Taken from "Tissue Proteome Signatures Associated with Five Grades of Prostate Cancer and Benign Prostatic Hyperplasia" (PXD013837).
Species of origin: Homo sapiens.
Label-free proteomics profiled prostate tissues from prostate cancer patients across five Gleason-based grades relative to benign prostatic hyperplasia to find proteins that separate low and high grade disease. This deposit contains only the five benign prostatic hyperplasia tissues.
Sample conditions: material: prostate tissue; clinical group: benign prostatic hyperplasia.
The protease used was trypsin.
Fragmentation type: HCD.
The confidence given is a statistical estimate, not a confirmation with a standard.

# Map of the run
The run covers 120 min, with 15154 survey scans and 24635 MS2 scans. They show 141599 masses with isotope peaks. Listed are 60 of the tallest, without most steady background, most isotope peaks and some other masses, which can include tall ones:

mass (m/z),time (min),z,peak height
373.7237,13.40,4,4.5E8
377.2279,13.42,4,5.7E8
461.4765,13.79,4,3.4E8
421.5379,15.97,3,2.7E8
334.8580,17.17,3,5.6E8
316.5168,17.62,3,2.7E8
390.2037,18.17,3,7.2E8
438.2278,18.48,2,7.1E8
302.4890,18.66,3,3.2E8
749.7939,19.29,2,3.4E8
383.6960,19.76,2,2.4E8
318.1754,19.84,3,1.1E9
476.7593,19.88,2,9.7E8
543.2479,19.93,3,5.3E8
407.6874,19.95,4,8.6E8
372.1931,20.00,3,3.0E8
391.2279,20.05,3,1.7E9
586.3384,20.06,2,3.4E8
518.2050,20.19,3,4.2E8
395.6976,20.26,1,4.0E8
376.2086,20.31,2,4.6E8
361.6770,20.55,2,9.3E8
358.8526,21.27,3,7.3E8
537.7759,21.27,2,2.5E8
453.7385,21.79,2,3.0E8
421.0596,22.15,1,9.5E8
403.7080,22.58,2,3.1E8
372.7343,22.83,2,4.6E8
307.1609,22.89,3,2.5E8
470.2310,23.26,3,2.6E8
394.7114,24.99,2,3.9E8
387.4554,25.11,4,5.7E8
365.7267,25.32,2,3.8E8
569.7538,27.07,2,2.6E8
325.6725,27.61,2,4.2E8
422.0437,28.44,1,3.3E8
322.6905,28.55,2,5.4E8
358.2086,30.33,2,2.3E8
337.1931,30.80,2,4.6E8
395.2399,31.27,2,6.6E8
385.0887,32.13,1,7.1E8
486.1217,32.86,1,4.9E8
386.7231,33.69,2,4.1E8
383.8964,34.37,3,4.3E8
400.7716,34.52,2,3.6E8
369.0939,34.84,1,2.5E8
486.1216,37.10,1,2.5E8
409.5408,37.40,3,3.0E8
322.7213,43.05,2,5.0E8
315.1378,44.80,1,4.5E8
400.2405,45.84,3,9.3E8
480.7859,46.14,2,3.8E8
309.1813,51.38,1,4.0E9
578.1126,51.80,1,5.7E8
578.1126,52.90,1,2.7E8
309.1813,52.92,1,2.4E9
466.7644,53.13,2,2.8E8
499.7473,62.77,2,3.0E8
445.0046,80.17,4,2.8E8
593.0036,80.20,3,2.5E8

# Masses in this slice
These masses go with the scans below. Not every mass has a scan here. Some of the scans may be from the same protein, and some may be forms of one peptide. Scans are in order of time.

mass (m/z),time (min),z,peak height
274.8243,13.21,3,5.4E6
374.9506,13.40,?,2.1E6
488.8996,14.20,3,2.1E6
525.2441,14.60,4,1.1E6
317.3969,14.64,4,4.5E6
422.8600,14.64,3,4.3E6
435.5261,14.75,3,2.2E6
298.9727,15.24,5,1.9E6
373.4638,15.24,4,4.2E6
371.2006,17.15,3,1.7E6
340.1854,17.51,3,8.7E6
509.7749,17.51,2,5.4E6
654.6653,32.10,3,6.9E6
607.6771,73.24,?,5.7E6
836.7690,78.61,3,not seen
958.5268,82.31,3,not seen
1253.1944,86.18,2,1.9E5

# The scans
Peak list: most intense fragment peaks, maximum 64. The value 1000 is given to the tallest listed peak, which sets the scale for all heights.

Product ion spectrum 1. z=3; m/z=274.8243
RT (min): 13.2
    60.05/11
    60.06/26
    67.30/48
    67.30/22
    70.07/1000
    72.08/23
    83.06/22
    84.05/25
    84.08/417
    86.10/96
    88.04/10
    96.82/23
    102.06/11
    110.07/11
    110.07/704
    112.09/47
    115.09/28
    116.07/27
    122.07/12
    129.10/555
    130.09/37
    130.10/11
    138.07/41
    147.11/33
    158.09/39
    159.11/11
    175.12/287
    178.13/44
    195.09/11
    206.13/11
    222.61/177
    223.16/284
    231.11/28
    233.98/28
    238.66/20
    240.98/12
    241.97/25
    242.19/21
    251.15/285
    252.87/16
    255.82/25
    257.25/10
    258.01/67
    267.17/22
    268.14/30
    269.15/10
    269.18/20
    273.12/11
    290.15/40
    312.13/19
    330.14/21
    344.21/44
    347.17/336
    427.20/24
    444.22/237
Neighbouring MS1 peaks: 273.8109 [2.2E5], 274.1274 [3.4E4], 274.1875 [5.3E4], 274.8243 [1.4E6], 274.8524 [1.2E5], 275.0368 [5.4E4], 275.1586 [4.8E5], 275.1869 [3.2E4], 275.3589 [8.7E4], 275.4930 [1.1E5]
Identified fragments: 175.12 [y(1) +R], 290.15 [y(2) +D], 347.17 [y(3) +G], 444.22 [y(4) +P], 222.61 [y(4)++], 251.15 [b(2) +HL], 238.66 [b(4)++ +KP], 158.09 [y(1)-NH3], 273.12 [y(2)-NH3], 330.14 [y(3)-NH3], 427.20 [y(4)-NH3], 223.16 [a(2)], 269.15 [parent-NH3+++], 242.19 [int LK], 70.07 [Imm-P], 84.08 [Imm-K-NH3], 86.10 [Imm-L/I], 88.04 [Imm-D], 110.07 [Imm-H], 112.09 [Imm-R-NH3]
Proposed peptides: {"HLKPGDR": 0.99}
From: Sorbitol dehydrogenase (SORD, Q00796)

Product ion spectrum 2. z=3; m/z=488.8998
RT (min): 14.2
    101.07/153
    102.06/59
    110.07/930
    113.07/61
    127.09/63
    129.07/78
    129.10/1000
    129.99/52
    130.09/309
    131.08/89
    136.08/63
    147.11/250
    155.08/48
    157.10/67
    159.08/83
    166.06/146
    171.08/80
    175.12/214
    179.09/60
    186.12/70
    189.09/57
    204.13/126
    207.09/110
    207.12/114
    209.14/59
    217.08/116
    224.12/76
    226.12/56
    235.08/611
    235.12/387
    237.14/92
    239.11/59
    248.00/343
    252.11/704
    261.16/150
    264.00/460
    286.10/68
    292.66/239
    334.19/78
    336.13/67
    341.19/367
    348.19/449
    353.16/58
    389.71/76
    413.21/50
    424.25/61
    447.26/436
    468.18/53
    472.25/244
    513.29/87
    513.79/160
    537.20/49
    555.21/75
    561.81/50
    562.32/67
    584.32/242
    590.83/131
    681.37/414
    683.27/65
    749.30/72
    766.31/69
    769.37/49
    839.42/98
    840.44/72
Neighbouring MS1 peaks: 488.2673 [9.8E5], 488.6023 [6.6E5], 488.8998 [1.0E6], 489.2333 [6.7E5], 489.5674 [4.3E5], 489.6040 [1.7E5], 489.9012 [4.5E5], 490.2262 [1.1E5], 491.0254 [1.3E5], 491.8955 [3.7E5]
Identified fragments: 147.11 [y(1) +K], 204.13 [y(2) +G], 261.16 [y(3) +G], 131.08 [y(3)++], 348.19 [y(4) +S], 447.26 [y(5) +V], 584.32 [y(6) +H], 292.66 [y(6)++], 681.37 [y(7) +P], 341.19 [y(7)++], 252.11 [b(2) +NH], 353.16 [b(3) +T], 468.18 [b(4) +D], 555.21 [b(5) +S], 683.27 [b(7) +AG], 129.10 [y(1)-H2O], 130.09 [y(1)-NH3], 186.12 [y(2)-H2O], 235.08 [b(2)-NH3], 336.13 [b(3)-NH3], 537.20 [b(5)-H2O], 766.31 [b(8)-H2O], 224.12 [a(2)], 101.07 [int AG-CO], 129.07 [int AG], 159.08 [int SA], 189.09 [int TD-CO], 207.12 [int PH-CO], 209.14 [int HV-CO], 217.08 [int TD], 235.12 [int PH], 237.14 [int HV], 239.11 [int HT], 334.19 [int PHV], 110.07 [Imm-H]
Proposed peptides: {"NHTDSAGTPHVSGGK": 0.99}
From: Sickle tail protein homolog (KIAA1217, Q5T5P2)

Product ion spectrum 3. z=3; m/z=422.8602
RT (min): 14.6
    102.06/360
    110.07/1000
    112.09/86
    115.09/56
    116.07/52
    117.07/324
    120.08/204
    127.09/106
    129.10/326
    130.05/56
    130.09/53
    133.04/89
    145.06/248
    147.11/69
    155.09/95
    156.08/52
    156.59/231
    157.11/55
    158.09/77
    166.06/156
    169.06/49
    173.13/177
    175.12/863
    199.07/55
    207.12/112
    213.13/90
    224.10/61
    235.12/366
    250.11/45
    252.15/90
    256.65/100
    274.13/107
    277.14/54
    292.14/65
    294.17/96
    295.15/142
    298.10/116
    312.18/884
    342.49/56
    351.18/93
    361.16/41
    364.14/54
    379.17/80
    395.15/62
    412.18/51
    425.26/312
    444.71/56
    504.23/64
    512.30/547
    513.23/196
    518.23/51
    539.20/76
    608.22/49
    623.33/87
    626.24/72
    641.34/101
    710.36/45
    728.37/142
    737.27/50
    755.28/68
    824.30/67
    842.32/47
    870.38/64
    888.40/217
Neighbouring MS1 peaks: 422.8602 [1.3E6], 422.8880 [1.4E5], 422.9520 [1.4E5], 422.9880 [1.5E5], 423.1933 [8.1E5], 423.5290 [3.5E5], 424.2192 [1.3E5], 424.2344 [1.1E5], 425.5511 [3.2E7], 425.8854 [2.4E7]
Identified fragments: 175.12 [y(1) +R], 312.18 [y(2) +H], 156.59 [y(2)++], 425.26 [y(3) +I], 213.13 [y(3)++], 512.30 [y(4) +S], 256.65 [y(4)++], 641.34 [y(5) +E], 728.37 [y(6) +S], 888.40 [y(7) +C(cam)], 444.71 [y(7)++], 513.23 [y(8)++ +H], 342.49 [y(8)+++], 145.06 [b(2) +SG], 379.17 [b(4) +PH], 539.20 [b(5) +C(cam)], 626.24 [b(6) +S], 755.28 [b(7) +E], 842.32 [b(8) +S], 157.11 [y(1)-H2O], 158.09 [y(1)-NH3], 294.17 [y(2)-H2O], 295.15 [y(2)-NH3], 623.33 [y(5)-H2O], 710.36 [y(6)-H2O], 870.38 [y(7)-H2O], 504.23 [y(8)-H2O++], 224.10 [b(3)-H2O], 361.16 [b(4)-H2O], 608.22 [b(6)-H2O], 737.27 [b(7)-H2O], 824.30 [b(8)-H2O], 117.07 [a(2)], 351.18 [a(4)], 207.12 [int PH-CO], 235.12 [int PH], 292.14 [int GPH], 298.10 [int HC(cam)], 395.15 [int PHC(cam)], 102.06 [Imm-E], 110.07 [Imm-H], 112.09 [Imm-R-NH3], 133.04 [Imm-C(cam)]
Proposed peptides: {"SGPHC(cam)SESIHR": 0.99}
From: Lysosomal Pro-X carboxypeptidase (PRCP, P42785)

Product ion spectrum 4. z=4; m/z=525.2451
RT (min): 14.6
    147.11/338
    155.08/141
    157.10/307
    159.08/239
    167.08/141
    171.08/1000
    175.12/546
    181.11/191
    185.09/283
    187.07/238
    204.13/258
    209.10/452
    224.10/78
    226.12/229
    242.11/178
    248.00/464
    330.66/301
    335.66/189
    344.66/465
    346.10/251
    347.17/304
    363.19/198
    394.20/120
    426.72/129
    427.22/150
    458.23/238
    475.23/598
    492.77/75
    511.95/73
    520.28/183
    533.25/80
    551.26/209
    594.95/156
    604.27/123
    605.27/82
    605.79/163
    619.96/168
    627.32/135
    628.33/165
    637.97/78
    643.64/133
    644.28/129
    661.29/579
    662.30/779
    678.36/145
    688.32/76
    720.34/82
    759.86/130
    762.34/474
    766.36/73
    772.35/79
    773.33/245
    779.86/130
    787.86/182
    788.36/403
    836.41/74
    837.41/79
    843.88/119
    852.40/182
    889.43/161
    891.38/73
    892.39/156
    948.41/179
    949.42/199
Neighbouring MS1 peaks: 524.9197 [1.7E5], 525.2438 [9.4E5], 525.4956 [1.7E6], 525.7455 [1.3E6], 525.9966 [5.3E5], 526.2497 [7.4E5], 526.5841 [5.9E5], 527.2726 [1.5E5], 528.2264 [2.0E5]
Identified fragments: 175.12 [y(1) +R], 347.17 [y(3) +GD], 475.23 [y(4) +Q], 604.27 [y(5) +E], 661.29 [y(6) +G], 762.34 [y(7) +T], 891.38 [y(8) +E], 948.41 [y(9) +G], 787.86 [y(15)++], 171.08 [b(2) +GP(ox)], 242.11 [b(3) +A], 224.10 [b(3)-H2O], 889.43 [b(10)-H2O], 226.12 [int AGP], 627.32 [int P(ox)RGDKG], 949.42 [y(9) iso1]
Proposed peptides: {"GP(ox)AGPQGP(ox)RGDKGETGEQGDR": 0.40, "GP(ox)AGP(ox)QGPRGDKGETGEQGDR": 0.30}
From: Collagen alpha-1(I) chain (COL1A1, P02452), if the peptide is right

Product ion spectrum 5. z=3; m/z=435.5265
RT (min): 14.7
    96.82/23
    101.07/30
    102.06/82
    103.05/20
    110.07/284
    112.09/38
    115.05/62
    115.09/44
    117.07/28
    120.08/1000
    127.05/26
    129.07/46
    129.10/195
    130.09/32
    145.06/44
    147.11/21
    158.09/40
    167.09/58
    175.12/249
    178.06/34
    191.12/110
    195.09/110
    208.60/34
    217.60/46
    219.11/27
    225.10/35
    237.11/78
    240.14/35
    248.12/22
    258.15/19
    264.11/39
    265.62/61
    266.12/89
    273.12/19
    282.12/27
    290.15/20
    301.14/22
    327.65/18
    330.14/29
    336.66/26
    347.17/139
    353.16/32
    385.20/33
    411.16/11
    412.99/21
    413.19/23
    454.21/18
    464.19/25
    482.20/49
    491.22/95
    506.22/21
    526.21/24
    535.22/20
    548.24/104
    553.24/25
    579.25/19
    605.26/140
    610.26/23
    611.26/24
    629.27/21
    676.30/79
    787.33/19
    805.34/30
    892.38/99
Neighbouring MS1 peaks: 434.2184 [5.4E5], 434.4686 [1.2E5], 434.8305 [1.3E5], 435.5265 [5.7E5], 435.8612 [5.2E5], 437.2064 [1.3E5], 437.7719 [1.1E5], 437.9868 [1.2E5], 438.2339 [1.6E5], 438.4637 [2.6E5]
Identified fragments: 175.12 [y(1) +R], 290.15 [y(2) +D], 347.17 [y(3) +G], 217.60 [y(4)++ +S], 491.22 [y(5) +G], 548.24 [y(6) +G], 605.26 [y(7) +G], 676.30 [y(8) +A], 805.34 [y(9) +E], 892.38 [y(10) +S], 579.25 [y(13)++ +AGH], 219.11 [b(2) +FA], 413.19 [b(4) +GH], 629.27 [b(6) +SE], 158.09 [y(1)-NH3], 273.12 [y(2)-NH3], 330.14 [y(3)-NH3], 208.60 [y(4)-H2O++], 237.11 [y(5)-H2O++], 265.62 [y(6)-H2O++], 506.22 [y(11)-H2O++], 535.22 [y(12)-NH3++], 611.26 [b(6)-H2O], 191.12 [a(2)], 385.20 [a(4)], 101.07 [int AG-CO], 115.05 [int GG], 117.07 [int GS-CO], 127.05 [int GS-H2O], 129.07 [int AG], 145.06 [int GS], 167.09 [int GH-CO], 195.09 [int GH], 225.10 [int HS], 264.11 [int GHS-H2O], 266.12 [int AGH], 282.12 [int GHS], 353.16 [int AGHS], 411.16 [int GHSE], 102.06 [Imm-E], 110.07 [Imm-H], 112.09 [Imm-R-NH3], 120.08 [Imm-F]
Proposed peptides: {"FAGHSEAGGGSGDR": 0.99}
From: Serine/threonine-protein kinase PAK 4 (PAK4, O96013)

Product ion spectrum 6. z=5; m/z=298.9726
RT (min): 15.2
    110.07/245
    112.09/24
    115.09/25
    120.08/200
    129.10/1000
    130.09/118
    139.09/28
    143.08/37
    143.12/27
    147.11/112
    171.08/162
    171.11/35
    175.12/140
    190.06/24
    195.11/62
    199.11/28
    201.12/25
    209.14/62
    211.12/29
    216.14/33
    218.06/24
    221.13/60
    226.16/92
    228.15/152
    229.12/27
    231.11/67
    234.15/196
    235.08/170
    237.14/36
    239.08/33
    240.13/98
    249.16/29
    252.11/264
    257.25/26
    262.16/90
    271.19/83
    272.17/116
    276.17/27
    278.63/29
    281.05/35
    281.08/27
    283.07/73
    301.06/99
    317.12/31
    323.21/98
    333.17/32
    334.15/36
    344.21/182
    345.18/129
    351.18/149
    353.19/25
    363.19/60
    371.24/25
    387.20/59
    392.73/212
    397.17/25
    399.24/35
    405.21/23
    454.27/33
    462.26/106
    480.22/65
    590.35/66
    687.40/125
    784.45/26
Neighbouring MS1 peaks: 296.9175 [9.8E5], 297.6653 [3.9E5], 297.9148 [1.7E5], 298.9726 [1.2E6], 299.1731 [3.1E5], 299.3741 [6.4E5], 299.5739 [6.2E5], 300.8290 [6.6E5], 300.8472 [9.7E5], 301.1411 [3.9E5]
Identified fragments: 147.11 [y(1) +K], 234.15 [y(2) +S], 363.19 [y(3) +E], 462.26 [y(4) +V], 590.35 [y(5) +K], 687.40 [y(6) +P], 344.21 [y(6)++], 392.73 [y(7)++ +P], 262.16 [y(7)+++], 351.18 [b(3) +VNH], 129.10 [y(1)-H2O], 130.09 [y(1)-NH3], 216.14 [y(2)-H2O], 345.18 [y(3)-H2O], 333.17 [b(3)-H2O], 334.15 [b(3)-NH3], 323.21 [int KPP], 480.22 [int NHVE], 110.07 [Imm-H]
Proposed peptides: {"VNHVEKPPKVESK": 0.99}
From: Microtubule-associated protein 1B (MAP1B, P46821)

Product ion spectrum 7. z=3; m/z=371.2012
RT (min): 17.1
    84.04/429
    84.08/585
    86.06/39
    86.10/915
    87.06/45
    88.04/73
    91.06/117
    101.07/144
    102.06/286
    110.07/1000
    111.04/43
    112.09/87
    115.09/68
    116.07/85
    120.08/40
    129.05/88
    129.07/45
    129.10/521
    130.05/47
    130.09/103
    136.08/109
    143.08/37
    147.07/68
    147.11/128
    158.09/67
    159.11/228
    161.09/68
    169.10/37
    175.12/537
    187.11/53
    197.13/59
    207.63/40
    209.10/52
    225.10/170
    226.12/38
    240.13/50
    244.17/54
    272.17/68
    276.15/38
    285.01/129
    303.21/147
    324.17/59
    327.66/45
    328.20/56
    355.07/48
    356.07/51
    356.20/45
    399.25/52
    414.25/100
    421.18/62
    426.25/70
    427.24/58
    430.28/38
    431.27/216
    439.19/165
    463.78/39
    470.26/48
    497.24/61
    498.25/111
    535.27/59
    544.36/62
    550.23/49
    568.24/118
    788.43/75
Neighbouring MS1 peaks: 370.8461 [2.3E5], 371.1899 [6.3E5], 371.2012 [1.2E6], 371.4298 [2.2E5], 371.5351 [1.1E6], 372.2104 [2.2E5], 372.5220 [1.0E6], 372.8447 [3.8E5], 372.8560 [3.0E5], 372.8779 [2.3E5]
Identified fragments: 175.12 [y(1) +R], 303.21 [y(2) +K], 431.27 [y(3) +Q], 544.36 [y(4) +L], 788.43 [y(6) +DE], 225.10 [b(2) +HS], 324.17 [b(3) +V], 439.19 [b(4) +D], 568.24 [b(5) +E], 158.09 [y(1)-NH3], 414.25 [y(3)-NH3], 207.63 [y(3)-NH3++], 328.20 [y(5)-H2O++], 421.18 [b(4)-H2O], 550.23 [b(5)-H2O], 159.11 [int SV-CO], 169.10 [int SV-H2O], 187.11 [int SV], 84.04 [Imm-E-H2O], 84.08 [Imm-K-NH3], 86.10 [Imm-L/I], 88.04 [Imm-D], 101.07 [Imm-Q], 102.06 [Imm-E], 110.07 [Imm-H], 112.09 [Imm-R-NH3]
Proposed peptides: {"HSVDELQKR": 0.99}
From: Shootin-1 (SHTN1, A0MZ66)

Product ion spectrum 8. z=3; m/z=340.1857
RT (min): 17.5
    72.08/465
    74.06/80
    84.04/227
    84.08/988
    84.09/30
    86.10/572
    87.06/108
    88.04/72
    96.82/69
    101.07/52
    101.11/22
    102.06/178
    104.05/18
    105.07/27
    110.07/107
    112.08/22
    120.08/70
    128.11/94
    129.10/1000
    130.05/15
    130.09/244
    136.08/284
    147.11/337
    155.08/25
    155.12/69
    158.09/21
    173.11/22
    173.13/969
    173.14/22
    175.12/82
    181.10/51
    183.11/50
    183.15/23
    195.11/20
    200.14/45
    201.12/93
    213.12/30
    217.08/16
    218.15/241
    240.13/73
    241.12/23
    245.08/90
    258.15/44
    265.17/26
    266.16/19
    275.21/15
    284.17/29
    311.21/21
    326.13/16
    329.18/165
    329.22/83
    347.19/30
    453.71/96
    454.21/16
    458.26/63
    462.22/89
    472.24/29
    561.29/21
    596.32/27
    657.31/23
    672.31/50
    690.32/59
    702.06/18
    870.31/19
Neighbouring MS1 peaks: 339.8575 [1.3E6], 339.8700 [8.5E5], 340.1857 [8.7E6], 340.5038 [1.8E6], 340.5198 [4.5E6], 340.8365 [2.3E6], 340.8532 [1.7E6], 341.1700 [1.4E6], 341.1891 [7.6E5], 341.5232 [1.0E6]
Identified fragments: 147.11 [y(1) +K], 74.06 [y(1)++], 218.15 [y(2) +A], 347.19 [y(3) +E], 462.22 [y(4) +D], 561.29 [y(5) +V], 201.12 [b(2) +SI], 329.22 [b(3) +K], 458.26 [b(4) +E], 129.10 [y(1)-H2O], 130.09 [y(1)-NH3], 200.14 [y(2)-H2O], 329.18 [y(3)-H2O], 672.31 [y(6)-H2O], 183.11 [b(2)-H2O], 311.21 [b(3)-H2O], 173.13 [a(2)], 217.08 [int DE-CO], 240.13 [int KE-H2O], 245.08 [int DE], 258.15 [int KE], 472.24 [int KEVD], 72.08 [Imm-V], 84.04 [Imm-E-H2O], 84.08 [Imm-K-NH3], 86.10 [Imm-L/I], 88.04 [Imm-D], 101.11 [Imm-K], 102.06 [Imm-E]
Proposed peptides: {"SIKEVDEAK": 0.99}
From: Isoform 5 of Calpastatin (CAST, P20810-5) (or a close relative)

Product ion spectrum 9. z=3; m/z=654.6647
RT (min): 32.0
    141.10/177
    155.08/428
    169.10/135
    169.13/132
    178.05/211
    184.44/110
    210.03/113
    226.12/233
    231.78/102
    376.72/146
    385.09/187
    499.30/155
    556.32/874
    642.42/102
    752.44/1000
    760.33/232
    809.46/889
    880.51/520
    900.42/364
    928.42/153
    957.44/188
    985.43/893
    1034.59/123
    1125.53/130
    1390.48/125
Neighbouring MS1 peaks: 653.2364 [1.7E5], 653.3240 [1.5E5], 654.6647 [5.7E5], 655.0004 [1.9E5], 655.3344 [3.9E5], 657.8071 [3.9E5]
Identified fragments: 499.30 [y(5)], 556.32 [y(6) +G], 752.44 [y(8) +PV], 376.72 [y(8)++], 809.46 [y(9) +G], 880.51 [y(10) +A], 1034.59 [y(12) +GP], 760.33 [b(8)], 928.42 [b(10) +PA], 985.43 [b(11) +G], 900.42 [a(10)], 957.44 [a(11)], 141.10 [int PA-CO], 155.08 [int GP], 169.10 [int PA], 226.12 [int GPA]
Proposed peptides: {"SGDRGETGPAGPAGPVGPVGAR": 0.90}
From: Collagen alpha-1(I) chain (COL1A1, P02452)

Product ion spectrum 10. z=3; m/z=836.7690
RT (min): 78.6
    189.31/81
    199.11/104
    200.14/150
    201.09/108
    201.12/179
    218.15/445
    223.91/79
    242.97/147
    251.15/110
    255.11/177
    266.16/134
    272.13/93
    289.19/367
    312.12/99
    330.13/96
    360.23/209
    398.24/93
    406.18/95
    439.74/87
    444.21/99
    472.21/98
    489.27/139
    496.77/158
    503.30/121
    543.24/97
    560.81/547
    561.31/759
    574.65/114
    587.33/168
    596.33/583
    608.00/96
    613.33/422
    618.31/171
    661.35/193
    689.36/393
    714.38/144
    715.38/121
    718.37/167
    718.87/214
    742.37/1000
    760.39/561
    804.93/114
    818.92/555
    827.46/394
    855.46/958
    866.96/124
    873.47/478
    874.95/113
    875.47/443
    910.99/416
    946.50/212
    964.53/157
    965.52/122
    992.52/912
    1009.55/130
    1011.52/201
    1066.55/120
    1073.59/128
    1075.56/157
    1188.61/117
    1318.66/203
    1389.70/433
Identified fragments: 218.15 [y(2) +AK], 289.19 [y(3) +A], 360.23 [y(4) +A], 489.27 [y(5) +E], 618.31 [y(6) +E], 689.36 [y(7) +A], 760.39 [y(8) +A], 873.47 [y(9) +L], 1073.59 [y(11) +SL], 1188.61 [y(12) +D], 272.13 [b(2) +DR], 613.33 [b(5) +VLE], 742.37 [b(6) +E], 855.46 [b(7) +L], 992.52 [b(8) +H], 496.77 [b(8)++], 560.81 [b(9)++ +K], 596.33 [b(10)++ +A], 718.37 [b(12)++ +ED], 874.95 [b(15)++ +SLL], 200.14 [y(2)-H2O], 201.12 [y(2)-NH3], 818.92 [y(16)-NH3++], 875.47 [y(17)-NH3++], 255.11 [b(2)-NH3], 587.33 [b(10)-H2O++], 714.38 [a(6)], 827.46 [a(7)], 964.53 [a(8)], 201.09 [int AE], 251.15 [int LH], 266.16 [int HK], 312.12 [int AEE-H2O], 330.13 [int AEE], 444.21 [int KAED], 561.31 [b(9)++ iso1], 718.87 [b(12)++ iso1]
Proposed peptides: {"DRVLEELHKAEDSLLAAEEAAAK": 0.99}
From: Isoform 6 of Tropomyosin alpha-1 chain (TPM1, P09493-6)

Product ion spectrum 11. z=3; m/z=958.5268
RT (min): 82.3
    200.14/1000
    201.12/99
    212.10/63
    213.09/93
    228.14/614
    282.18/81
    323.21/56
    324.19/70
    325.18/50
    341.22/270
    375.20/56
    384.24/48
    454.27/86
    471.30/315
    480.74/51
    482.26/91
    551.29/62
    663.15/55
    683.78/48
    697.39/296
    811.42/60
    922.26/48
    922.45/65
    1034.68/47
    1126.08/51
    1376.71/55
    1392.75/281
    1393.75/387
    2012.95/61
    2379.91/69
Identified fragments: 471.30 [y(4)], 697.39 [y(6) +PE], 1392.75 [y(12)], 228.14 [b(2) +NL], 341.22 [b(3) +I], 454.27 [y(4)-NH3], 323.21 [b(3)-H2O], 324.19 [b(3)-NH3], 200.14 [a(2)], 201.12 [int IS], 212.10 [int NP], 213.09 [int PD], 482.26 [int PDLGV], 551.29 [int PEPNI], 1393.75 [y(12) iso1]
Proposed peptides: {"NLISPDLGVVFLNVPENLKNPEPNIK": 0.60}
From: Microtubule-associated protein 1B (MAP1B, P46821), if the peptide is right

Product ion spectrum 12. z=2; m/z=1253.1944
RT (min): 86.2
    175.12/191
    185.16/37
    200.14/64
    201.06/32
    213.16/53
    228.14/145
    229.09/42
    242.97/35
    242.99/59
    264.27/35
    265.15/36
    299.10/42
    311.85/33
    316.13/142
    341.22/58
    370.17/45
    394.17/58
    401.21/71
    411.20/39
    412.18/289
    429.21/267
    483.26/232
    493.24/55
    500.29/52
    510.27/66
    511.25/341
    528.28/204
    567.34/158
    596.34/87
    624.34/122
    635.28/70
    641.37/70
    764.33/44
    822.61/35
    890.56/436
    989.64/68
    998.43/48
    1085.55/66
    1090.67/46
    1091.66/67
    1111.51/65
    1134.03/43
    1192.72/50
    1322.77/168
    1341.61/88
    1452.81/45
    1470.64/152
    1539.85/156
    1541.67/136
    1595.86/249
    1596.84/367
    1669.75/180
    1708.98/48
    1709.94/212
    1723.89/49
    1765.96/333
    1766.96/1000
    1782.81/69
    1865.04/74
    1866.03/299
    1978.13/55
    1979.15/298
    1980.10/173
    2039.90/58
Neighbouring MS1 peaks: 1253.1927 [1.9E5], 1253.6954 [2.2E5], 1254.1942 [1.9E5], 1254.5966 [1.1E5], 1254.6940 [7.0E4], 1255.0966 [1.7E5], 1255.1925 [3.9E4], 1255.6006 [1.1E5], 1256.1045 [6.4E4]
Identified fragments: 175.12 [y(1) +R], 567.34 [y(5)], 890.56 [y(8) +PLL], 989.64 [y(9) +V], 1090.67 [y(10) +T], 1322.77 [y(12) +MT], 1595.86 [y(15) +GSE], 1765.96 [y(17) +GL], 1865.04 [y(18) +V], 1978.13 [y(19) +L], 316.13 [b(4)], 429.21 [b(5) +L], 528.28 [b(6) +V], 641.37 [b(7) +L], 299.10 [b(4)-NH3], 411.20 [b(5)-H2O], 412.18 [b(5)-NH3], 510.27 [b(6)-H2O], 511.25 [b(6)-NH3], 624.34 [b(7)-NH3], 401.21 [a(5)], 228.14 [int GLG], 229.09 [int GGN]
Proposed peptides: {"SGGNLVLVGLGSEMTTVPLLHAAIR": 0.99}
From: Sorbitol dehydrogenase (SORD, Q00796)

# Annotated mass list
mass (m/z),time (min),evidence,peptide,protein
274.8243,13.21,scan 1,HLKPGDR,SORD
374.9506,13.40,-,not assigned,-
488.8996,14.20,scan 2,NHTDSAGTPHVSGGK,KIAA1217
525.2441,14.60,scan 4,GP(ox)AGPQGP(ox)RGDKGETGEQGDR (only a guess),"COL1A1, if the peptide is right"
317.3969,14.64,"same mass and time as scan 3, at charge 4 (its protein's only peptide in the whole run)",SGPHC(cam)SESIHR,PRCP (rests on one peptide)
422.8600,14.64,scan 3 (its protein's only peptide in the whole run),SGPHC(cam)SESIHR,PRCP (rests on one peptide)
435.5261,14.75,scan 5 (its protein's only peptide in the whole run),FAGHSEAGGGSGDR,PAK4 (rests on one peptide)
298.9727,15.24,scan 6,VNHVEKPPKVESK,MAP1B
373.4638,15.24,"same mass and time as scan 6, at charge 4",VNHVEKPPKVESK,MAP1B
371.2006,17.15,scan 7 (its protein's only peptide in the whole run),HSVDELQKR,SHTN1 (rests on one peptide)
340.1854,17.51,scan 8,SIKEVDEAK,CAST (or a close relative)
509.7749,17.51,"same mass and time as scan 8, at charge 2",SIKEVDEAK,CAST (or a close relative)
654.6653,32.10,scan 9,SGDRGETGPAGPAGPVGPVGAR,COL1A1
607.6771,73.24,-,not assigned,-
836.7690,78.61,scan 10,DRVLEELHKAEDSLLAAEEAAAK,TPM1
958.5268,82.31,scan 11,NLISPDLGVVFLNVPENLKNPEPNIK (uncertain),"MAP1B, if the peptide is right"
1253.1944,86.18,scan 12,SGGNLVLVGLGSEMTTVPLLHAAIR,SORD

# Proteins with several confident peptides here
- Scans 1 and 12: 2 peptides of Sorbitol dehydrogenase (SORD, Q00796). These scans cover residues 85-91 and 266-290 of its 357 residues.